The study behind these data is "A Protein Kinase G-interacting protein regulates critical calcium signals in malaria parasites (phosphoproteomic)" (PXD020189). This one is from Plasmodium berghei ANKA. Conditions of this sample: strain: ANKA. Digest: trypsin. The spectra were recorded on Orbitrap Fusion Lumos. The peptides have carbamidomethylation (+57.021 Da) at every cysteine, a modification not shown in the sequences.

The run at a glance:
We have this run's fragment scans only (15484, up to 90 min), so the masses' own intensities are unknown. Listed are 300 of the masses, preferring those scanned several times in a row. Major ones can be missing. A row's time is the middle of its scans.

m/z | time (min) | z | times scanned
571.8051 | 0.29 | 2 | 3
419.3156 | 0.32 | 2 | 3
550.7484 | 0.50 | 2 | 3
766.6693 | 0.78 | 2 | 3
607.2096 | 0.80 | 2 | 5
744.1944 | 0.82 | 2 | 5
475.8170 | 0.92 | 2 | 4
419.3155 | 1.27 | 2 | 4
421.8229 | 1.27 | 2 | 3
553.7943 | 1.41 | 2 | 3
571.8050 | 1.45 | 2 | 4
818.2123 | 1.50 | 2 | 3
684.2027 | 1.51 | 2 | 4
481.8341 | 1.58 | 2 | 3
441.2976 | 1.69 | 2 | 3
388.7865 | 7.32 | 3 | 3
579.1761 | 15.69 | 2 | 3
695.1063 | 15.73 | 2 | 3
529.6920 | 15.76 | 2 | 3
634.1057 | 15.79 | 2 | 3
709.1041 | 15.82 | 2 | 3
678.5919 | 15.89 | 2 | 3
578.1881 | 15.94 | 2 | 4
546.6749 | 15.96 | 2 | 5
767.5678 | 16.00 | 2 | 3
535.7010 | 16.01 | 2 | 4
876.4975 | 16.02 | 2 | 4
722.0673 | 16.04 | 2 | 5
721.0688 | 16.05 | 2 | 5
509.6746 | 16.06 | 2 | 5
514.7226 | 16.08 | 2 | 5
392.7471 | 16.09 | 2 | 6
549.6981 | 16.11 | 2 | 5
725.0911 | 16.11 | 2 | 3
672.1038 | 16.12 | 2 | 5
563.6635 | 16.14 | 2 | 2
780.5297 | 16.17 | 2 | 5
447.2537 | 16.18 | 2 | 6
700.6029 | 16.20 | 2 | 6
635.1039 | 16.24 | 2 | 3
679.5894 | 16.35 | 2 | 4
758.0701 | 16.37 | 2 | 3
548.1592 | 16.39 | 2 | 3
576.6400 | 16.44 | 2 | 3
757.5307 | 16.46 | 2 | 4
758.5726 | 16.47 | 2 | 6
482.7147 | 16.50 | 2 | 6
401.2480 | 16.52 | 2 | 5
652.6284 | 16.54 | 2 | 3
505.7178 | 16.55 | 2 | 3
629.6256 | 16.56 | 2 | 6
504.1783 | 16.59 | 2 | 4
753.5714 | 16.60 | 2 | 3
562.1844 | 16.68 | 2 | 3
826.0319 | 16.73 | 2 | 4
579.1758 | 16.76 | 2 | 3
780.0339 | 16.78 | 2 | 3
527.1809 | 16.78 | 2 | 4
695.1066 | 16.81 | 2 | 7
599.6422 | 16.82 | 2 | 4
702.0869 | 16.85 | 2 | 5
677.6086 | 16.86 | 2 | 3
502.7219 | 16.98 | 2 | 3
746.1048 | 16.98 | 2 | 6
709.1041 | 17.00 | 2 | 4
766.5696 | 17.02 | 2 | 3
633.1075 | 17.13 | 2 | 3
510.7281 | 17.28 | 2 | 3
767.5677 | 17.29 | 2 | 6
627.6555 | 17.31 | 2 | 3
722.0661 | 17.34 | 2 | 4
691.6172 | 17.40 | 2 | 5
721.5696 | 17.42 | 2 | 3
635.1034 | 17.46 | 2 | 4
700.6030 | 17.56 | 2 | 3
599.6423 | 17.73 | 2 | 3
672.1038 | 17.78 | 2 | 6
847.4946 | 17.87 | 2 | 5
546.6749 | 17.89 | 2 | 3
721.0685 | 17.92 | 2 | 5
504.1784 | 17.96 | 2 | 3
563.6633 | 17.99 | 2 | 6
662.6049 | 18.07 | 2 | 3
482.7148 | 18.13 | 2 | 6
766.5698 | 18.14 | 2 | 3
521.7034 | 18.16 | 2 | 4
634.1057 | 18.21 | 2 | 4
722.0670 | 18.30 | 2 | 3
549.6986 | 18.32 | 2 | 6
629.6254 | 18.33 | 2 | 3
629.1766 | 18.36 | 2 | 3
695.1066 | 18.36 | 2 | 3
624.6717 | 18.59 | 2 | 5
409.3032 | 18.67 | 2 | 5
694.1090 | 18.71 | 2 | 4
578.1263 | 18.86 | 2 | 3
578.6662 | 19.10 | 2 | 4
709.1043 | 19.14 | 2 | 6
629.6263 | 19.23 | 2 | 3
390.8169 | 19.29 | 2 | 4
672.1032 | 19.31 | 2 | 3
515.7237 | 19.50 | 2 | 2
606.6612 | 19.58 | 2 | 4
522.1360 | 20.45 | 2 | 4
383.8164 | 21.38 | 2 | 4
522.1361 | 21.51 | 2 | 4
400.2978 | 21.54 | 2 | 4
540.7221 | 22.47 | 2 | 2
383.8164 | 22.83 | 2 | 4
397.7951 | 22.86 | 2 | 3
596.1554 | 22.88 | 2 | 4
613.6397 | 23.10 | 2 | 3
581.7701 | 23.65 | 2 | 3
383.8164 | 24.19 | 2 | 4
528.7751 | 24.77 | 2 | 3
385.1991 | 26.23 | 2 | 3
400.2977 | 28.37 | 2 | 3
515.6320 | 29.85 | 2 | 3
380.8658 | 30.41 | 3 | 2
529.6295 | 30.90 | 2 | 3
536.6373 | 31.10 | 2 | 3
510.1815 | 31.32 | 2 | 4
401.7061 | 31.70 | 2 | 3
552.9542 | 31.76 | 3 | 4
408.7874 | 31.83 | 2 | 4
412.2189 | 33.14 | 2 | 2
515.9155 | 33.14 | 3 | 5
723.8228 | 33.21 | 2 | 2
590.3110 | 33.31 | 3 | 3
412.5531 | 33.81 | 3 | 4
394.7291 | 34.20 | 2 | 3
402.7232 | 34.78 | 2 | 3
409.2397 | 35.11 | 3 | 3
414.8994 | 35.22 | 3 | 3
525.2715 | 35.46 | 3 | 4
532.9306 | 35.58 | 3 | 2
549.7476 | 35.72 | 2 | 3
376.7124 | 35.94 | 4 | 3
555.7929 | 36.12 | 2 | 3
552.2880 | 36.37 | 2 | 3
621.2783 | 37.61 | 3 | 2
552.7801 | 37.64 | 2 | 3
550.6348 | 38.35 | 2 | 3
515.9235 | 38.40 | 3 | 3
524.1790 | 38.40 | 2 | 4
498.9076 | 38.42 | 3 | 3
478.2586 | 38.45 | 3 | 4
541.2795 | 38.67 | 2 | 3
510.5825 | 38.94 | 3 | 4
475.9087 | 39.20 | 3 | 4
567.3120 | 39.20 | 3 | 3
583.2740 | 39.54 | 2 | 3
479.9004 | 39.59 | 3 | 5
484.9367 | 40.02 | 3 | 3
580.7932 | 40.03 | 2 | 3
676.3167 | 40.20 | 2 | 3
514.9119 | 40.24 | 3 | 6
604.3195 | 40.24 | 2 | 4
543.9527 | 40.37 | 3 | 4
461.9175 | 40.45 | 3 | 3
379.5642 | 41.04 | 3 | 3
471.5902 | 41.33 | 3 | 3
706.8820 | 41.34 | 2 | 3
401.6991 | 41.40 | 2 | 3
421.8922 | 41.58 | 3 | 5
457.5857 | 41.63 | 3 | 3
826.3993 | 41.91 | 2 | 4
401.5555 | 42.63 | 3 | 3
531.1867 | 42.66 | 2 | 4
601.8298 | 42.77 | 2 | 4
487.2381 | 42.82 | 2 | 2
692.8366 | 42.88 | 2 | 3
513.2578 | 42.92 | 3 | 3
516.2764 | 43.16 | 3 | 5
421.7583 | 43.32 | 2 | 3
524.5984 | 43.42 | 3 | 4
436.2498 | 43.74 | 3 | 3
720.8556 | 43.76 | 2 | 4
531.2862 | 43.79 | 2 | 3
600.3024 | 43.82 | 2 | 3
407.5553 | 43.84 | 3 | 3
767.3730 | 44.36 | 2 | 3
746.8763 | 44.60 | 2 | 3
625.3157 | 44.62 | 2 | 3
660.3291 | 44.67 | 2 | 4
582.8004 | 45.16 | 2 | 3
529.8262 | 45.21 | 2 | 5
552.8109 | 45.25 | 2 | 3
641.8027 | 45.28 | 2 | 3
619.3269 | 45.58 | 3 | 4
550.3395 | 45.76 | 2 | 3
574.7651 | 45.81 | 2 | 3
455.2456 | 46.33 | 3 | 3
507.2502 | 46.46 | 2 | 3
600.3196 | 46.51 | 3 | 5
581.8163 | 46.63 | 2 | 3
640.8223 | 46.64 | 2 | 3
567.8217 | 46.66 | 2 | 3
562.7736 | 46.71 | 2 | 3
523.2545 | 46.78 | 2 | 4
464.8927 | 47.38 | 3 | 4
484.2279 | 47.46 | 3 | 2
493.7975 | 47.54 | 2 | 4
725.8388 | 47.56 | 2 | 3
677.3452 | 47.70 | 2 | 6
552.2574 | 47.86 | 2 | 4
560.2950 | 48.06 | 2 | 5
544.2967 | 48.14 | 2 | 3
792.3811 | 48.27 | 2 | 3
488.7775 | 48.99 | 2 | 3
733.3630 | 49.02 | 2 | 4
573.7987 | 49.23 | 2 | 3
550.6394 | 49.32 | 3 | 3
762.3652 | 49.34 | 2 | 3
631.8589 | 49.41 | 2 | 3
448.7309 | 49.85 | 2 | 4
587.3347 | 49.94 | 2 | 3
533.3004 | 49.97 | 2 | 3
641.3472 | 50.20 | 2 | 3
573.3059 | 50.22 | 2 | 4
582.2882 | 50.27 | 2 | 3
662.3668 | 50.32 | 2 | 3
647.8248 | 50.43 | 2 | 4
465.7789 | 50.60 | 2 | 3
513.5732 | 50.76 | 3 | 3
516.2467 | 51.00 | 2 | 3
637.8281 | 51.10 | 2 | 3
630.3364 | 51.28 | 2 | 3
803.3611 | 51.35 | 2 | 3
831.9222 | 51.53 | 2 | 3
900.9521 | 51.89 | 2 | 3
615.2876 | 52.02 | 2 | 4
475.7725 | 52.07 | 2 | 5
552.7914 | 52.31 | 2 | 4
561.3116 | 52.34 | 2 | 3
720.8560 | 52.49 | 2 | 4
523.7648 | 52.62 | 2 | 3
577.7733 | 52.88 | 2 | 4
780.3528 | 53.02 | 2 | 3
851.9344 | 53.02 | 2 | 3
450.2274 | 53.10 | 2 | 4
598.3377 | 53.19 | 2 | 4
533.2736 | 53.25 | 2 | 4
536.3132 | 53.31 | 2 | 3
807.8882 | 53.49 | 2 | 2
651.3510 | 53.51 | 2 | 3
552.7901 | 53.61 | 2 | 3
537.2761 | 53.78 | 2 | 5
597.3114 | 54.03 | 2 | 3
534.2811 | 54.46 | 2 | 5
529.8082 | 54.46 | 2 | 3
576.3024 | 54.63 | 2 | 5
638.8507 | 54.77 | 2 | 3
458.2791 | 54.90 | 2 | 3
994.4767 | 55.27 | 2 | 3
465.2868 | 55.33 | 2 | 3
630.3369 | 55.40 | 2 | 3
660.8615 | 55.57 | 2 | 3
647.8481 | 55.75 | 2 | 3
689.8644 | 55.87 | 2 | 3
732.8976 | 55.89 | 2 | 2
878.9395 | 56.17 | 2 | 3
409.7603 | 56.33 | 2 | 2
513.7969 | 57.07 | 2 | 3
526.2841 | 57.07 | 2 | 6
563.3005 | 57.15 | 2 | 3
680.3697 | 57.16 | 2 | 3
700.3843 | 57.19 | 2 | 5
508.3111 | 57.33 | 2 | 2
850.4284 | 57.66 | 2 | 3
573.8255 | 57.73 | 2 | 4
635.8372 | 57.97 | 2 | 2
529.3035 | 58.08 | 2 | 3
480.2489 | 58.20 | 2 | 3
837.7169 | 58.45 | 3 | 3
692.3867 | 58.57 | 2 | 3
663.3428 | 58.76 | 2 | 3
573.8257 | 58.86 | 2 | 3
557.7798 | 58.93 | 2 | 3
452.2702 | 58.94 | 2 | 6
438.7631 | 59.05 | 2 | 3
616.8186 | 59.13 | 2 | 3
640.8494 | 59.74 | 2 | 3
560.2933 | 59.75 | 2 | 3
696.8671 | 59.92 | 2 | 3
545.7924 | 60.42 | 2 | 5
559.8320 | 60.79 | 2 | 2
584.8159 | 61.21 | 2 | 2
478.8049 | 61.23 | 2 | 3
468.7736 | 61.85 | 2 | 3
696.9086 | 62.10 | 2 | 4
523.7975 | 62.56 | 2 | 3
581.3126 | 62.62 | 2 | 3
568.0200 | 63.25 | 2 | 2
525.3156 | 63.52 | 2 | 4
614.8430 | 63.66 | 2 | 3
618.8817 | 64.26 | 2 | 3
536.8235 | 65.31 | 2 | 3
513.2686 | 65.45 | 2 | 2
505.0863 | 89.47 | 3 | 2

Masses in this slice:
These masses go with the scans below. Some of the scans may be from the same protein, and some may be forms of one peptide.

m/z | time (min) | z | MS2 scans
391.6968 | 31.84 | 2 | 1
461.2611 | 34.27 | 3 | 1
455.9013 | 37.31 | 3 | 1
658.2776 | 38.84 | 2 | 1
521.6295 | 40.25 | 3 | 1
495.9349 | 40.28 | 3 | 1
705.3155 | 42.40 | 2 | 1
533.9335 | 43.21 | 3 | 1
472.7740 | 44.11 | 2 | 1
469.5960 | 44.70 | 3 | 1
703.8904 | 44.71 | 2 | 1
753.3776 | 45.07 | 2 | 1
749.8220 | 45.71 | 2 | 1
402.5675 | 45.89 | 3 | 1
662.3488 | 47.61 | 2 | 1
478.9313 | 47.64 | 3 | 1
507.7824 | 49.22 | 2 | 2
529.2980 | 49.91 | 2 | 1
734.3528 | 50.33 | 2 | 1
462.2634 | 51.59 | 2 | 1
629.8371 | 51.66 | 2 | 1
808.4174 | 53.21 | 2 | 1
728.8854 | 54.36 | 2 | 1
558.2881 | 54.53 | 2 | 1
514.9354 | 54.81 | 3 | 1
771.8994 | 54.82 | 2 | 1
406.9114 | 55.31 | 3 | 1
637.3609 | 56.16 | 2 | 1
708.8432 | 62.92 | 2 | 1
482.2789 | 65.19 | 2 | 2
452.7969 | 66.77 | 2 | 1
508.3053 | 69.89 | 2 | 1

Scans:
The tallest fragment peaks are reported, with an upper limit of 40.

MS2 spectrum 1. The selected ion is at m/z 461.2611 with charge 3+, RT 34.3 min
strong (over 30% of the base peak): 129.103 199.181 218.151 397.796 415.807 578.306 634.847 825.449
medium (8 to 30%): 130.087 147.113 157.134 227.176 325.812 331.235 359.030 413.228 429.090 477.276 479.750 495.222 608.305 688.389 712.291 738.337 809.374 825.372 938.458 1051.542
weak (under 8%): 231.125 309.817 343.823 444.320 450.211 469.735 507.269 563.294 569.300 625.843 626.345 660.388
Plausible peptides:
* ILSDKHEDIIAK (confidence 99%)
From: 26S proteasome regulatory subunit RPN2, putative (PBANKA_1329700, A0A509ANM5)
Fragment ions:
mz,ion
129.103,y1-H2O
130.087,y1-NH3
147.113,y1
199.181,a2
218.151,y2
227.176,b2
331.235,y3
413.228,y7^2
444.320,y4
469.735,b8^2
477.276,y8^2
495.222,internal HEDI
569.300,y10-H2O^2
578.306,y10^2
625.843,y11-H2O^2
626.345,y11-H2O^2 isotope
634.847,y11^2
688.389,y6
825.449,y7
938.458,b8
1051.542,b9

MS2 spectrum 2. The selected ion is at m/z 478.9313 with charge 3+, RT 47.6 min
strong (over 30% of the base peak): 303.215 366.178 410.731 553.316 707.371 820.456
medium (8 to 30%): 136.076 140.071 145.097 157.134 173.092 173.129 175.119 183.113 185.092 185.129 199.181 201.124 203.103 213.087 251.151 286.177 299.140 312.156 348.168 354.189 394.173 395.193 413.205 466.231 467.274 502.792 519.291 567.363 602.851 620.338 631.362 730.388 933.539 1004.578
Plausible peptides:
* ETVTAILSTTDKR (confidence 99%)
From: 26S proteasome regulatory subunit RPN2, putative (PBANKA_1329700, A0A509ANM5)
Fragment ions:
mz,ion
145.097,internal TA-CO
157.134,internal AI-CO
173.092,internal TA
173.129,internal TV-CO
175.119,y1
183.113,internal TV-H2O
185.129,internal AI
201.124,internal TV
203.103,a2
213.087,b2-H2O
286.177,internal TAI
303.215,y2
312.156,b3-H2O
354.189,y6^2
410.731,y7^2
413.205,b4-H2O
467.274,y8^2
502.792,y9^2
519.291,y4
553.316,y10^2
602.851,y11^2
620.338,y5
707.371,y6
820.456,y7
933.539,y8
1004.578,y9

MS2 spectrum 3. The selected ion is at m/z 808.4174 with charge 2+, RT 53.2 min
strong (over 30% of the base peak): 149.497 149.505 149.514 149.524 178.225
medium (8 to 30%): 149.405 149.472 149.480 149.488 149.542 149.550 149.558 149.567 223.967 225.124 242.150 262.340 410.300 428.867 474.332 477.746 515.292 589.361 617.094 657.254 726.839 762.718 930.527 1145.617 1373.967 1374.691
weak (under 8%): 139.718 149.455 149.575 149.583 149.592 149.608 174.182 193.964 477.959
Plausible peptides:
* LQNDNTNNIDTILK (confidence 90%)
From: Uncharacterized protein (PBANKA_0927200, A0A509AJW9)
Fragment ions:
mz,ion
225.124,b2-NH3
242.150,b2
474.332,y4
589.361,y5
930.527,y8
1145.617,y10
1374.691,y12

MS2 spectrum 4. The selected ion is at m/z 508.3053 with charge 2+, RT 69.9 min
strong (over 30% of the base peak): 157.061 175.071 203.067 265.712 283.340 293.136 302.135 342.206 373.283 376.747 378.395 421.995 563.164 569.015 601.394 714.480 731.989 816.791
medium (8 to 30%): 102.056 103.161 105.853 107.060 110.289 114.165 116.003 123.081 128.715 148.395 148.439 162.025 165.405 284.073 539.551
Plausible peptides:
* SDVILDLIK (confidence 98%)
From: Methyltransferase, putative (PBANKA_0801900, A0A509AI76)
Fragment ions:
mz,ion
175.071,a2
203.067,b2
302.135,b3
342.206,internal ILD
373.283,y3
601.394,y5
714.480,y6

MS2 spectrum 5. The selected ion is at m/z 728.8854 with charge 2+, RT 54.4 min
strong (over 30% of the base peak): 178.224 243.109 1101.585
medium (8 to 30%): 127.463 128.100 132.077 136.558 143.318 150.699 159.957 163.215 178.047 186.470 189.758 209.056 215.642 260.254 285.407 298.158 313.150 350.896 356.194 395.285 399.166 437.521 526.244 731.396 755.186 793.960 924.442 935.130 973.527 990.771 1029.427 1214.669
Plausible peptides:
* NQIQEIENVELK (confidence 90%)
From: Uncharacterized protein (PBANKA_0927200, A0A509AJW9)
Fragment ions:
mz,ion
243.109,b2
356.194,b3
731.396,y6
973.527,y8
1101.585,y9
1214.669,y10

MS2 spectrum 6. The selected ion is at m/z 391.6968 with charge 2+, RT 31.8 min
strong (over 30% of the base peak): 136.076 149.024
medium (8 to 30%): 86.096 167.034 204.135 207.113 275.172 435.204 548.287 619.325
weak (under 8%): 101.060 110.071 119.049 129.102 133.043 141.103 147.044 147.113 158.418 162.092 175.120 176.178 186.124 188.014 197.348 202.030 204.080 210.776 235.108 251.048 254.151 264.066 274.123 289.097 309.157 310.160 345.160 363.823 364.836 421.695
Plausible peptides:
* YALCAGK (confidence 99%)
From: 26S proteasome regulatory subunit RPN2, putative (PBANKA_1329700, A0A509ANM5)
Fragment ions:
mz,ion
86.096,immonium L/I
129.102,y1-H2O
133.043,immonium C(cam)
136.076,immonium Y
147.113,y1
186.124,y2-H2O
204.135,y2
207.113,a2
235.108,b2
274.123,internal LC
275.172,y3
289.097,internal CAG
345.160,internal ALC
435.204,y4
548.287,y5
619.325,y6

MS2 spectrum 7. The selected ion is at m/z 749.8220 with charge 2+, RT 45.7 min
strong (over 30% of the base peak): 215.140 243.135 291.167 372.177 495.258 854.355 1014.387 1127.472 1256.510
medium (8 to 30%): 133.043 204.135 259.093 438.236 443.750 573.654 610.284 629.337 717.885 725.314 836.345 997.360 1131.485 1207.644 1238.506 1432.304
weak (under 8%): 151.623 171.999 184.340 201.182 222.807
Plausible peptides:
* IEELCEDDGFSGK (confidence 99%)
From: 26S proteasome regulatory subunit RPN2, putative (PBANKA_1329700, A0A509ANM5)
Fragment ions:
mz,ion
133.043,immonium C(cam)
204.135,y2
215.140,a2
243.135,b2
259.093,internal EE
291.167,y3
372.177,b3
438.236,y4
495.258,y5
610.284,y6
725.314,y7
836.345,y8-H2O
854.355,y8
997.360,y9-NH3
1014.387,y9
1127.472,y10
1238.506,y11-H2O
1256.510,y11

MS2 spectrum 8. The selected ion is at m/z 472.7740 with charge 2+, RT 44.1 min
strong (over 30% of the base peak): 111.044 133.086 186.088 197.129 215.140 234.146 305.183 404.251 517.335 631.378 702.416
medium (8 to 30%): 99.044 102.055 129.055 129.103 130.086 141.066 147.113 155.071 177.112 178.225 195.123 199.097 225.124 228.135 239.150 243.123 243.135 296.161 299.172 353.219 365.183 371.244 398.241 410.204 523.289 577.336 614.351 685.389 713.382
Plausible peptides:
* ELANLVASK (confidence 99%)
From: 26S proteasome regulatory subunit RPN2, putative (PBANKA_1329700, A0A509ANM5)
Fragment ions:
mz,ion
102.055,a1
129.103,y1-H2O
130.086,y1-NH3
147.113,y1
186.088,internal AN
215.140,a2
225.124,b2-H2O
228.135,internal NL
234.146,y2
243.135,b2
296.161,b3-H2O
299.172,internal LAN
305.183,y3
398.241,internal ANLV
404.251,y4
410.204,b4-H2O
517.335,y5
523.289,b5-H2O
614.351,y6-NH3
631.378,y6
685.389,y7-NH3
702.416,y7

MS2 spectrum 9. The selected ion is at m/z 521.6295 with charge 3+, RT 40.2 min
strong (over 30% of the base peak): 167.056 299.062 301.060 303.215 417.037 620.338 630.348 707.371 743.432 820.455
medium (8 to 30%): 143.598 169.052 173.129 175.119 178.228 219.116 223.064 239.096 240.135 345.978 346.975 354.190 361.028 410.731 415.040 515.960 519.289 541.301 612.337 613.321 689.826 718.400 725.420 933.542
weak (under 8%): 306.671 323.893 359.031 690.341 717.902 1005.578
Against scan 2, the neutral mass is about 128.09 Da heavier. Shared peaks include scan 2's y2, y4, y5, y6, y6^2, y7, y7^2 and y8.
Plausible peptides:
* KETVTAILSTTDKR (confidence 99%)
From: 26S proteasome regulatory subunit RPN2, putative (PBANKA_1329700, A0A509ANM5)
Fragment ions:
mz,ion
143.598,y2-NH3^2
175.119,y1
240.135,b2-H2O
303.215,y2
306.671,b6-H2O^2
354.190,y6^2
410.731,y7^2
515.960,precursor-NH3^3
519.289,y4
541.301,b5-H2O
612.337,b6-H2O
613.321,b6-NH3
620.338,y5
630.348,b6
690.341,y6-NH3
707.371,y6
717.902,y13^2
718.400,y13^2 isotope
725.420,b7-H2O
743.432,b7
820.455,y7
933.542,y8

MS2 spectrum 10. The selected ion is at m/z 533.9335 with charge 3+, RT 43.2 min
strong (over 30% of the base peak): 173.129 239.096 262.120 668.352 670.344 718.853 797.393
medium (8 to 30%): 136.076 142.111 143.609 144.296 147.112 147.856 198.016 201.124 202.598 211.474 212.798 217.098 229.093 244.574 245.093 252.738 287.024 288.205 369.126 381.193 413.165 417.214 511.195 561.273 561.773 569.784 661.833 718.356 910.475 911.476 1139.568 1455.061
Plausible peptides:
* FNSINNIENHEIR (confidence 98%)
From: Uncharacterized protein (PBANKA_0927200, A0A509AJW9)
Fragment ions:
mz,ion
245.093,b2-NH3
262.120,b2
288.205,y2
561.273,y9-NH3^2
561.773,y9-NH3^2 isotope
569.784,y9^2
668.352,y5
718.356,y12-NH3^2
718.853,y12-NH3^2 isotope
797.393,y6
910.475,y7

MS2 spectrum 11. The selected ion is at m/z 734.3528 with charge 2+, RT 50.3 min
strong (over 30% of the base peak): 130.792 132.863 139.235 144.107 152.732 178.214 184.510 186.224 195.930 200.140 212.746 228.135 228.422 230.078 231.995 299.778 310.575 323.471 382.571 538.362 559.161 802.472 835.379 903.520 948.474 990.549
Plausible peptides:
* NDTM[Oxidation]STVIDNLTK (confidence 90%)
From: Uncharacterized protein (PBANKA_0927200, A0A509AJW9)
Fragment ions:
mz,ion
230.078,b2
802.472,y7
903.520,y8
990.549,y9

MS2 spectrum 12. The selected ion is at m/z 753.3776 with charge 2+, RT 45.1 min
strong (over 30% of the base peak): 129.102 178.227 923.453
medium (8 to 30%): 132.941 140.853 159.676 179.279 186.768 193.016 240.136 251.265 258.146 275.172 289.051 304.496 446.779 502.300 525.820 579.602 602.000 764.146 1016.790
Plausible peptides:
* [Gln->pyro-Glu]-QLTEKYEENIQK (confidence 90%)
From: Uncharacterized protein (PBANKA_0927200, A0A509AJW9)
Fragment ions:
mz,ion
129.102,y1-H2O
258.146,y2-NH3
275.172,y2
502.300,y4
923.453,y7

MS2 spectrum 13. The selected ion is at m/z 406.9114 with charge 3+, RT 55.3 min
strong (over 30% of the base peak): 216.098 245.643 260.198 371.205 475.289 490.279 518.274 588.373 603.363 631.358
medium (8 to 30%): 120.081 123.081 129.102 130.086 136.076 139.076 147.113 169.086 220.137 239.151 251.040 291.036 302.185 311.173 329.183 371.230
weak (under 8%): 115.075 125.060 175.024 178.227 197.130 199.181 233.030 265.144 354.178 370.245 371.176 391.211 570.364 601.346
Plausible peptides:
* VRDFLLSQLK (confidence 99%)
From: 26S proteasome regulatory subunit RPN2, putative (PBANKA_1329700, A0A509ANM5)
Fragment ions:
mz,ion
120.081,b2-NH3^2
129.102,y1-H2O
130.086,y1-NH3
147.113,y1
216.098,internal SQ
239.151,b2-NH3
260.198,y2
311.173,internal LSQ-H2O
329.183,internal LSQ
354.178,b3-NH3
370.245,y3-H2O
371.205,b3
371.230,y3-NH3
475.289,y4
490.279,a4
518.274,b4
570.364,y5-H2O
588.373,y5
603.363,a5
631.358,b5

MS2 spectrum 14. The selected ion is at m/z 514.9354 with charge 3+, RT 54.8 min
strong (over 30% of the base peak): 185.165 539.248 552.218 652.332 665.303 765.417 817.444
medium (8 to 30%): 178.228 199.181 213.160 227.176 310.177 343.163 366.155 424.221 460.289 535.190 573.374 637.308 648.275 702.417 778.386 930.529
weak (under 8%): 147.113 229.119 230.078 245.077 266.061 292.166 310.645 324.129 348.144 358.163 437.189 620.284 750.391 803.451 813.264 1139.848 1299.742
Plausible peptides:
* NNHADLILLDNYK (confidence 99%)
From: 26S proteasome regulatory subunit RPN2, putative (PBANKA_1329700, A0A509ANM5)
Fragment ions:
mz,ion
147.113,y1
199.181,internal LI-CO
227.176,internal LI
229.119,internal DL
230.078,internal DN
292.166,y2-H2O
310.177,y2
324.129,internal HAD
343.163,internal LDN
348.144,b3-H2O
366.155,b3
424.221,y3
437.189,b4
535.190,b5-NH3
539.248,y4
552.218,b5
637.308,a6
648.275,b6-NH3
652.332,y5
665.303,b6
750.391,a7
765.417,y6
778.386,b7
Likely interfering peptide: VLDELTLAR, charge 2, m/z 515.30; its peaks: b2 213.160, y4 460.289, y5 573.374, y6 702.417, y7 817.444, y8 930.529

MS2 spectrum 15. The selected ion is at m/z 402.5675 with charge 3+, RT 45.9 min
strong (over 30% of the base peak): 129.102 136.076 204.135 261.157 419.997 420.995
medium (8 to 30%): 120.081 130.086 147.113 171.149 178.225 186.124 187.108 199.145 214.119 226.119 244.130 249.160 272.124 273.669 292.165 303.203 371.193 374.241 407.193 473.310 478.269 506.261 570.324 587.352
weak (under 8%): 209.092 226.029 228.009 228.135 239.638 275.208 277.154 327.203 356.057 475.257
Plausible peptides:
* YKDVINVLNK (confidence 99%)
From: t-SNARE coiled-coil homology domain-containing protein (PBANKA_1017300, A0A509AKU3)
Fragment ions:
mz,ion
129.102,y1-H2O
130.086,y1-NH3
136.076,immonium Y
147.113,y1
244.130,y2-NH3
261.157,y2
292.165,b2
327.203,internal VIN
374.241,y3
407.193,b3
473.310,y4
478.269,a4
506.261,b4
570.324,y5-NH3
587.352,y5

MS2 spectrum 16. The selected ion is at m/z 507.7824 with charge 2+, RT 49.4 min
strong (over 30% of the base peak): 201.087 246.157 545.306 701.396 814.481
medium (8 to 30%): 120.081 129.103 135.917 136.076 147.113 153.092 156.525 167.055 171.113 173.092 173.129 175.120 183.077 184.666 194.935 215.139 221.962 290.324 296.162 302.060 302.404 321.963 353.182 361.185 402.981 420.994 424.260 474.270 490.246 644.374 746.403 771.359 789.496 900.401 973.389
Plausible peptides:
* EALGVALDAR (confidence 99%)
From: 26S proteasome regulatory subunit RPN2, putative (PBANKA_1329700, A0A509ANM5)
Fragment ions:
mz,ion
171.113,internal LG
173.092,a2
175.120,y1
183.077,b2-H2O
201.087,b2
246.157,y2
296.162,b3-H2O
353.182,b4-H2O
361.185,y3
474.270,y4
545.306,y5
644.374,y6
701.396,y7
814.481,y8

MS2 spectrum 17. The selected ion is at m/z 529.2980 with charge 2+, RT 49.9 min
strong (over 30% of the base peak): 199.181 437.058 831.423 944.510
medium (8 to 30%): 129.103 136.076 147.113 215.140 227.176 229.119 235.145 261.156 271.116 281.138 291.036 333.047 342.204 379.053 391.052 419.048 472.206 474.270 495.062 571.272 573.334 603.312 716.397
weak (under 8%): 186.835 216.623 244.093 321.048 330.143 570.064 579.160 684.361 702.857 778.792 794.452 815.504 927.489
Plausible peptides:
* ILDLENVNK (confidence 99%)
From: Uncharacterized protein (PBANKA_0927200, A0A509AJW9)
Fragment ions:
mz,ion
129.103,y1-H2O
147.113,y1
199.181,a2
227.176,b2
229.119,internal LD
244.093,internal EN
261.156,y2
342.204,b3
472.206,internal DLEN
474.270,y4
603.312,y5
716.397,y6
831.423,y7
927.489,y8-NH3
944.510,y8

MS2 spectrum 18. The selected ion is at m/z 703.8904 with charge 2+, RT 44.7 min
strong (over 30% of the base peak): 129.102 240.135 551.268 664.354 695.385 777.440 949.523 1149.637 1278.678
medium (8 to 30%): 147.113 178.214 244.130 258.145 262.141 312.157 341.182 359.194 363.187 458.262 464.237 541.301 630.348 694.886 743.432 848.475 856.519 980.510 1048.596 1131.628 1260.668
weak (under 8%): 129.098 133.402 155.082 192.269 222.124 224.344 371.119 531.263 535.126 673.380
Compared with scan 9, the neutral mass is about 156.10 Da lighter. The peaks in common include scan 9's b6 and b7. Shifted by that mass: that scan's y2 to 147.113 (y1 here), y4 to 363.187 (y3 here), y5 to 464.237 (y4 here), y6 to 551.268 (y5 here), y7 to 664.354 (y6 here).
Plausible peptides:
* KETVTAILSTTDK (confidence 99%)
From: 26S proteasome regulatory subunit RPN2, putative (PBANKA_1329700, A0A509ANM5)
Fragment ions:
mz,ion
129.102,y1-H2O
147.113,y1
240.135,b2-H2O
244.130,y2-H2O
258.145,b2
262.141,y2
341.182,b3-H2O
359.194,b3
363.187,y3
458.262,b4
464.237,y4
541.301,b5-H2O
551.268,y5
630.348,b6
664.354,y6
694.886,precursor-H2O^2
695.385,precursor-NH3^2
743.432,b7
777.440,y7
848.475,y8
856.519,b8
949.523,y9
1048.596,y10
1131.628,y11-H2O
1149.637,y11
1260.668,b12
1278.678,y12

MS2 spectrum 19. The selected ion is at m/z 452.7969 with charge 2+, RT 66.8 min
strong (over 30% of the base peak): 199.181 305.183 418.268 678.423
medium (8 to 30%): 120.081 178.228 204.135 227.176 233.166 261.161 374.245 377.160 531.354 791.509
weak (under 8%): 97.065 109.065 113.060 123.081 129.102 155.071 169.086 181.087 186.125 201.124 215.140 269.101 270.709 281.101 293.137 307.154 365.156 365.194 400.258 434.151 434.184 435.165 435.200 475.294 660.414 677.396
Plausible peptides:
* LIFILTGK (confidence 99%)
From: 26S proteasome regulatory subunit RPN2, putative (PBANKA_1329700, A0A509ANM5)
Fragment ions:
mz,ion
120.081,immonium F
129.102,y1-H2O
186.125,y2-H2O
199.181,a2
201.124,y4-NH3^2
204.135,y2
215.140,internal LT
227.176,b2
233.166,internal IF-CO
261.161,internal IF
305.183,y3
374.245,b3
400.258,y4-H2O
418.268,y4
475.294,internal FILT
531.354,y5
660.414,y6-H2O
678.423,y6
791.509,y7

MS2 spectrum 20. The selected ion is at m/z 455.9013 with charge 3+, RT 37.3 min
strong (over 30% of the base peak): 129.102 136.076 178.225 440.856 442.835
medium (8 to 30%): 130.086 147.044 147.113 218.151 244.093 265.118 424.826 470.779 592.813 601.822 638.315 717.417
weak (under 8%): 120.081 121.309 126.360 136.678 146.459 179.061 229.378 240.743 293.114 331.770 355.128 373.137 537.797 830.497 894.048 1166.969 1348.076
Plausible peptides:
* YEDQIKEEIAK (confidence 99%)
From: Uncharacterized protein (PBANKA_0927200, A0A509AJW9)
Fragment ions:
mz,ion
129.102,y1-H2O
130.086,y1-NH3
136.076,immonium Y
147.113,y1
218.151,y2
244.093,internal DQ
265.118,a2
293.114,b2
355.128,internal EDQ-H2O
373.137,internal EDQ
470.779,y8-H2O^2
592.813,y10-H2O^2
601.822,y10^2
717.417,y6
830.497,y7

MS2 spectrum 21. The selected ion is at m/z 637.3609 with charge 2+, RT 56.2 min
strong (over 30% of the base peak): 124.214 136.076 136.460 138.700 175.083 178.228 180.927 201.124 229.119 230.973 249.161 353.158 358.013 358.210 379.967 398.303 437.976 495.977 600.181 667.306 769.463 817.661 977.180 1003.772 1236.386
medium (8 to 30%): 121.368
Plausible peptides:
* VEYIILNAPNK (confidence 90%)
From: 26S proteasome regulatory subunit RPN2, putative (PBANKA_1329700, A0A509ANM5)
Fragment ions:
mz,ion
136.076,immonium Y
201.124,a2
229.119,b2
358.210,y3
769.463,y7

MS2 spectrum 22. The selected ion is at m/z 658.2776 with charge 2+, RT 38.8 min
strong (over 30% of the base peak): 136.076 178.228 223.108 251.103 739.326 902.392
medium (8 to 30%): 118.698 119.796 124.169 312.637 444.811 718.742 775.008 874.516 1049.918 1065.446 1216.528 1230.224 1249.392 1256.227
Plausible peptides:
* SYYYGEENYK (confidence 90%)
From: 26S proteasome regulatory subunit RPN2, putative (PBANKA_1329700, A0A509ANM5)
Fragment ions:
mz,ion
136.076,immonium Y
223.108,a2
251.103,b2
739.326,y6
902.392,y7
1065.446,y8

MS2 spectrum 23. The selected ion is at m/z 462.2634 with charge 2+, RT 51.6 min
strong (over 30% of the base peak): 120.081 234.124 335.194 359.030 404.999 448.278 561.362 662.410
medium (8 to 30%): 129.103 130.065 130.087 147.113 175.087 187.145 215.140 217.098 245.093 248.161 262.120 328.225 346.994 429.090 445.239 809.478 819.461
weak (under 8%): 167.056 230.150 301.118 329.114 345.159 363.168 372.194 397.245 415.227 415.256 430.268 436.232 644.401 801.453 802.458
Plausible peptides:
* NFTILSTK (confidence 99%)
From: 26S proteasome regulatory subunit RPN2, putative (PBANKA_1329700, A0A509ANM5)
Fragment ions:
mz,ion
120.081,immonium F
129.103,y1-H2O
130.087,y1-NH3
147.113,y1
187.145,internal TI-CO
215.140,internal TI
230.150,y2-H2O
234.124,a2
245.093,b2-NH3
248.161,y2
262.120,b2
328.225,internal TIL
335.194,y3
345.159,b3-H2O
363.168,b3
415.256,internal TILS
430.268,y4-H2O
448.278,y4
561.362,y5
644.401,y6-H2O
662.410,y6
809.478,y7

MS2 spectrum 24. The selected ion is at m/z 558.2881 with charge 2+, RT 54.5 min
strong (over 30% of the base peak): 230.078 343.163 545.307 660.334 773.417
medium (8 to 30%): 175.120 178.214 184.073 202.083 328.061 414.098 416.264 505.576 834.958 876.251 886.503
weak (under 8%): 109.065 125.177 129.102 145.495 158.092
Plausible peptides:
* NDIIDELQR (confidence 99%)
From: t-SNARE coiled-coil homology domain-containing protein (PBANKA_1017300, A0A509AKU3)
Fragment ions:
mz,ion
158.092,y1-NH3
175.120,y1
202.083,a2
230.078,b2
343.163,b3
416.264,y3
545.307,y4
660.334,y5
773.417,y6
886.503,y7

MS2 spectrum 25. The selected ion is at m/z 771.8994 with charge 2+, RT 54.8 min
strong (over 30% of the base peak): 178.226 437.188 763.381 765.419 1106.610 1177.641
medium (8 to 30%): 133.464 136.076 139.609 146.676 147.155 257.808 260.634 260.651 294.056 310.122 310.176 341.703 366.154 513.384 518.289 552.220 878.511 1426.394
The same neutral mass as scan 14, at another charge and at about the same time. Recurring here: that scan's b3, b4, b5, y2 and y6.
Plausible peptides:
* NNHADLILLDNYK (confidence 99%)
From: 26S proteasome regulatory subunit RPN2, putative (PBANKA_1329700, A0A509ANM5)
Fragment ions:
mz,ion
136.076,immonium Y
310.176,y2
366.154,b3
437.188,b4
552.220,b5
763.381,precursor-NH3^2
765.419,y6
878.511,y7
1106.610,y9
1177.641,y10

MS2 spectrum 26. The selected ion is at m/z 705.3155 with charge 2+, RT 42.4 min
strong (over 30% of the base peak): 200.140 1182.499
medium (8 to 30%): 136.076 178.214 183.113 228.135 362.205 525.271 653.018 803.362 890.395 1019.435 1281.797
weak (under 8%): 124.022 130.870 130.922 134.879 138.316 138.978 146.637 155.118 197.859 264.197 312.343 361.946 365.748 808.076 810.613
Plausible peptides:
* NIYESYDYNTK (confidence 99%)
From: 26S proteasome regulatory subunit RPN2, putative (PBANKA_1329700, A0A509ANM5)
Fragment ions:
mz,ion
136.076,immonium Y
200.140,a2
228.135,b2
362.205,y3
525.271,y4
803.362,y6
890.395,y7
1019.435,y8
1182.499,y9

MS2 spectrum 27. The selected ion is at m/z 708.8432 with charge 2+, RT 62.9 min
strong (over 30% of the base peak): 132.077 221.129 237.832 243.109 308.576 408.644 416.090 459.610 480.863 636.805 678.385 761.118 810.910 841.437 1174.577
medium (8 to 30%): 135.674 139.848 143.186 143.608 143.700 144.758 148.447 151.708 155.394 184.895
Plausible peptides:
* NQAFDYPSFLSK (confidence 90%)
From: 26S proteasome regulatory subunit RPN2, putative (PBANKA_1329700, A0A509ANM5)
Fragment ions:
mz,ion
243.109,b2
678.385,y6
841.437,y7
1174.577,y10

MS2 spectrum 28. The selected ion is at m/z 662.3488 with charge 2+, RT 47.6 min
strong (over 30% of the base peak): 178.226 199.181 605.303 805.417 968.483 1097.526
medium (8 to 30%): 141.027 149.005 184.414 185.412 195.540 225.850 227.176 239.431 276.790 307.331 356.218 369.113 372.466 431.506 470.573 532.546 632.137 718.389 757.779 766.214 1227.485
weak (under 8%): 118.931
Plausible peptides:
* LIEYSLSTQNR (confidence 99%)
From: t-SNARE coiled-coil homology domain-containing protein (PBANKA_1017300, A0A509AKU3)
Fragment ions:
mz,ion
199.181,a2
227.176,b2
356.218,b3
605.303,y5
718.389,y6
805.417,y7
968.483,y8
1097.526,y9

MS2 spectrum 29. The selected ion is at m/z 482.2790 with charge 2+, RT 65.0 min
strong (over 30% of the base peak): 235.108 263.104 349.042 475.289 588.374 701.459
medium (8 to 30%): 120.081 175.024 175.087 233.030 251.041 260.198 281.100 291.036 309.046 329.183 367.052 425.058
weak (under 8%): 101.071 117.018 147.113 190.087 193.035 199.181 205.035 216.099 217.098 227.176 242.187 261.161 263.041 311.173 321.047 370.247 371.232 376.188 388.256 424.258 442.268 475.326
Against scan 13, this peptide measures about 255.17 Da lighter. Shared peaks include scan 13's y1, y2, y4 and y5. Shifted by that mass: scan 13's b4 to 263.104 (b2 here), b5 to 376.188 (b3 here).
Plausible peptides:
* DFLLSQLK (confidence 99%)
From: 26S proteasome regulatory subunit RPN2, putative (PBANKA_1329700, A0A509ANM5)
Fragment ions:
mz,ion
101.071,immonium Q
120.081,immonium F
147.113,y1
199.181,internal LL-CO
216.099,internal SQ
227.176,internal LL
235.108,a2
242.187,y2-H2O
260.198,y2
261.161,internal FL
263.104,b2
311.173,internal LSQ-H2O
329.183,internal LSQ
370.247,y3-H2O
371.232,y3-NH3
376.188,b3
388.256,y3
442.268,internal LLSQ
475.289,y4
588.374,y5
701.459,y6

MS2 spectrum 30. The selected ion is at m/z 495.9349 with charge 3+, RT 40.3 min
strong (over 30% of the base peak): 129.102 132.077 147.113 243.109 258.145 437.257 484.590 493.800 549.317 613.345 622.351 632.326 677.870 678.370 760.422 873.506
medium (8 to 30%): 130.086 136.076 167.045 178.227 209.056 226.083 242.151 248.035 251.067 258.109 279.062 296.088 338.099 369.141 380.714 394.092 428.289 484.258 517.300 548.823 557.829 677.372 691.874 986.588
Plausible peptides:
* NQEQILKDEIQK (confidence 99%)
From: Uncharacterized protein (PBANKA_0927200, A0A509AJW9)
Fragment ions:
mz,ion
129.102,y1-H2O
130.086,y1-NH3
147.113,y1
226.083,b2-NH3
242.151,internal QI
243.109,b2
258.109,internal QE
258.145,y2-NH3
380.714,y6^2
437.257,y7^2
493.800,y8^2
517.300,y4
548.823,y9-H2O^2
549.317,y9-NH3^2
557.829,y9^2
613.345,y10-H2O^2
622.351,y10^2
632.326,y5
677.372,y11-H2O^2
677.870,y11-NH3^2
678.370,y11-NH3^2 isotope
760.422,y6
873.506,y7
986.588,y8

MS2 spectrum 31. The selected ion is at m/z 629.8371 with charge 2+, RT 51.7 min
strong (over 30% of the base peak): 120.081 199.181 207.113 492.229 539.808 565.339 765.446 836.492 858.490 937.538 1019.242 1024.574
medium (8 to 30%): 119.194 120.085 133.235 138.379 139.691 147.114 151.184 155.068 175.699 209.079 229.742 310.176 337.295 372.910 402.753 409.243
Plausible peptides:
* FSSTASLGVVYK (confidence 99%)
From: 26S proteasome regulatory subunit RPN2, putative (PBANKA_1329700, A0A509ANM5)
Fragment ions:
mz,ion
120.081,immonium F
147.114,y1
207.113,a2
310.176,y2
409.243,y3
565.339,y5
765.446,y7
836.492,y8
937.538,y9
1024.574,y10

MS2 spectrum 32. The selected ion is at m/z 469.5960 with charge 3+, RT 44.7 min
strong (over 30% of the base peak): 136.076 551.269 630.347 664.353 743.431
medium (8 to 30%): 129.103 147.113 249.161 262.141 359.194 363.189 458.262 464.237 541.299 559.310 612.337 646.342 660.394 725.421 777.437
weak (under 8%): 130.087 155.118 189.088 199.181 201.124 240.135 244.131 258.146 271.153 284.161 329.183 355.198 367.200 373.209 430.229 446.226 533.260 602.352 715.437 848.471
The same neutral mass as scan 18, at another charge and at about the same time. Recurring here: scan 18's y1, y2, y3, y4, y5, y6, y7 and y8.
Plausible peptides:
* KETVTAILSTTDK (confidence 99%)
From: 26S proteasome regulatory subunit RPN2, putative (PBANKA_1329700, A0A509ANM5)
Fragment ions:
mz,ion
129.103,y1-H2O
130.087,y1-NH3
147.113,y1
189.088,internal ST
201.124,internal TV
240.135,b2-H2O
244.131,y2-H2O
258.146,b2
262.141,y2
271.153,b5-H2O^2
359.194,b3
363.189,y3
373.209,internal TVTA
446.226,y4-H2O
458.262,b4
464.237,y4
533.260,y5-H2O
541.299,b5-H2O
551.269,y5
559.310,b5
602.352,a6
612.337,b6-H2O
630.347,b6
646.342,y6-H2O
664.353,y6
715.437,a7
725.421,b7-H2O
743.431,b7
777.437,y7
848.471,y8

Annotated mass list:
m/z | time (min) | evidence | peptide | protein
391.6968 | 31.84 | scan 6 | YALCAGK | 26S proteasome regulatory subunit RPN2, putative (A0A509ANM5)
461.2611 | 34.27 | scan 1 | ILSDKHEDIIAK | 26S proteasome regulatory subunit RPN2, putative (A0A509ANM5)
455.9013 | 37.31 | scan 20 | YEDQIKEEIAK | Uncharacterized protein (A0A509AJW9)
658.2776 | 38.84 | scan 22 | SYYYGEENYK | 26S proteasome regulatory subunit RPN2, putative (A0A509ANM5)
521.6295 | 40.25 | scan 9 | KETVTAILSTTDKR | 26S proteasome regulatory subunit RPN2, putative (A0A509ANM5)
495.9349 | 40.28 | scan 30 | NQEQILKDEIQK | Uncharacterized protein (A0A509AJW9)
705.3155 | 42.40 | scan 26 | NIYESYDYNTK | 26S proteasome regulatory subunit RPN2, putative (A0A509ANM5)
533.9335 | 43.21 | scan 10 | FNSINNIENHEIR | Uncharacterized protein (A0A509AJW9)
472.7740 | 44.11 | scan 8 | ELANLVASK | 26S proteasome regulatory subunit RPN2, putative (A0A509ANM5)
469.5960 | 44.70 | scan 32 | KETVTAILSTTDK | 26S proteasome regulatory subunit RPN2, putative (A0A509ANM5)
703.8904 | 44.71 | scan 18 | KETVTAILSTTDK | 26S proteasome regulatory subunit RPN2, putative (A0A509ANM5)
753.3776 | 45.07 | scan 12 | [Gln->pyro-Glu]-QLTEKYEENIQK | Uncharacterized protein (A0A509AJW9)
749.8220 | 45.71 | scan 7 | IEELCEDDGFSGK | 26S proteasome regulatory subunit RPN2, putative (A0A509ANM5)
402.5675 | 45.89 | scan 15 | YKDVINVLNK | t-SNARE coiled-coil homology domain-containing protein (A0A509AKU3)
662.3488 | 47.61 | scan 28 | LIEYSLSTQNR | t-SNARE coiled-coil homology domain-containing protein (A0A509AKU3)
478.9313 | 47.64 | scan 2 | ETVTAILSTTDKR | 26S proteasome regulatory subunit RPN2, putative (A0A509ANM5)
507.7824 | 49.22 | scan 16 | EALGVALDAR | 26S proteasome regulatory subunit RPN2, putative (A0A509ANM5)
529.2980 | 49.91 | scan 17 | ILDLENVNK | Uncharacterized protein (A0A509AJW9)
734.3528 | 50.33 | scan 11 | NDTM[Oxidation]STVIDNLTK | Uncharacterized protein (A0A509AJW9)
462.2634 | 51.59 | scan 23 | NFTILSTK | 26S proteasome regulatory subunit RPN2, putative (A0A509ANM5)
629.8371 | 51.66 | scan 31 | FSSTASLGVVYK | 26S proteasome regulatory subunit RPN2, putative (A0A509ANM5)
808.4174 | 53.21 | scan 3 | LQNDNTNNIDTILK | Uncharacterized protein (A0A509AJW9)
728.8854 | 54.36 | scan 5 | NQIQEIENVELK | Uncharacterized protein (A0A509AJW9)
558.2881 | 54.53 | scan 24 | NDIIDELQR | t-SNARE coiled-coil homology domain-containing protein (A0A509AKU3)
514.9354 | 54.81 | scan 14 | NNHADLILLDNYK | 26S proteasome regulatory subunit RPN2, putative (A0A509ANM5)
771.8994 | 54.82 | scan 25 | NNHADLILLDNYK | 26S proteasome regulatory subunit RPN2, putative (A0A509ANM5)
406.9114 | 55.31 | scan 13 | VRDFLLSQLK | 26S proteasome regulatory subunit RPN2, putative (A0A509ANM5)
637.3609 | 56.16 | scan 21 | VEYIILNAPNK | 26S proteasome regulatory subunit RPN2, putative (A0A509ANM5)
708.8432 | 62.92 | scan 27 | NQAFDYPSFLSK | 26S proteasome regulatory subunit RPN2, putative (A0A509ANM5)
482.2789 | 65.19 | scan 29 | DFLLSQLK | 26S proteasome regulatory subunit RPN2, putative (A0A509ANM5)
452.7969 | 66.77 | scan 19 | LIFILTGK | 26S proteasome regulatory subunit RPN2, putative (A0A509ANM5)
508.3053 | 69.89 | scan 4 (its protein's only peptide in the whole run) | SDVILDLIK | Methyltransferase, putative (A0A509AI76) (rests on one peptide)

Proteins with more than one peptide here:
- Scans 1, 2, 6, 7, 8, 9, 13, 14, 16, 18, 19, 21, 22, 23, 25, 26, 27, 29, 31 and 32: 18 peptides of 26S proteasome regulatory subunit RPN2, putative (PBANKA_1329700, A0A509ANM5). These scans cover residues 56-77, 91-97, 189-199, 261-270, 275-285, 392-401, 507-514, 527-539, 586-597, 657-666, 920-931, 1005-1024 and 1031-1044 of its 1219 residues.
- Scans 3, 5, 10, 11, 12, 17, 20 and 30: 8 peptides of Uncharacterized protein (PBANKA_0927200, A0A509AJW9). These scans cover residues 349-361, 533-546, 705-716, 781-791, 900-911, 1138-1149, 1333-1341 and 1431-1443 of its 1474 residues.
- Scans 15, 24 and 28: 3 peptides of t-SNARE coiled-coil homology domain-containing protein (PBANKA_1017300, A0A509AKU3). These scans cover residues 217-227, 1176-1185 and 1227-1235 of its 1463 residues.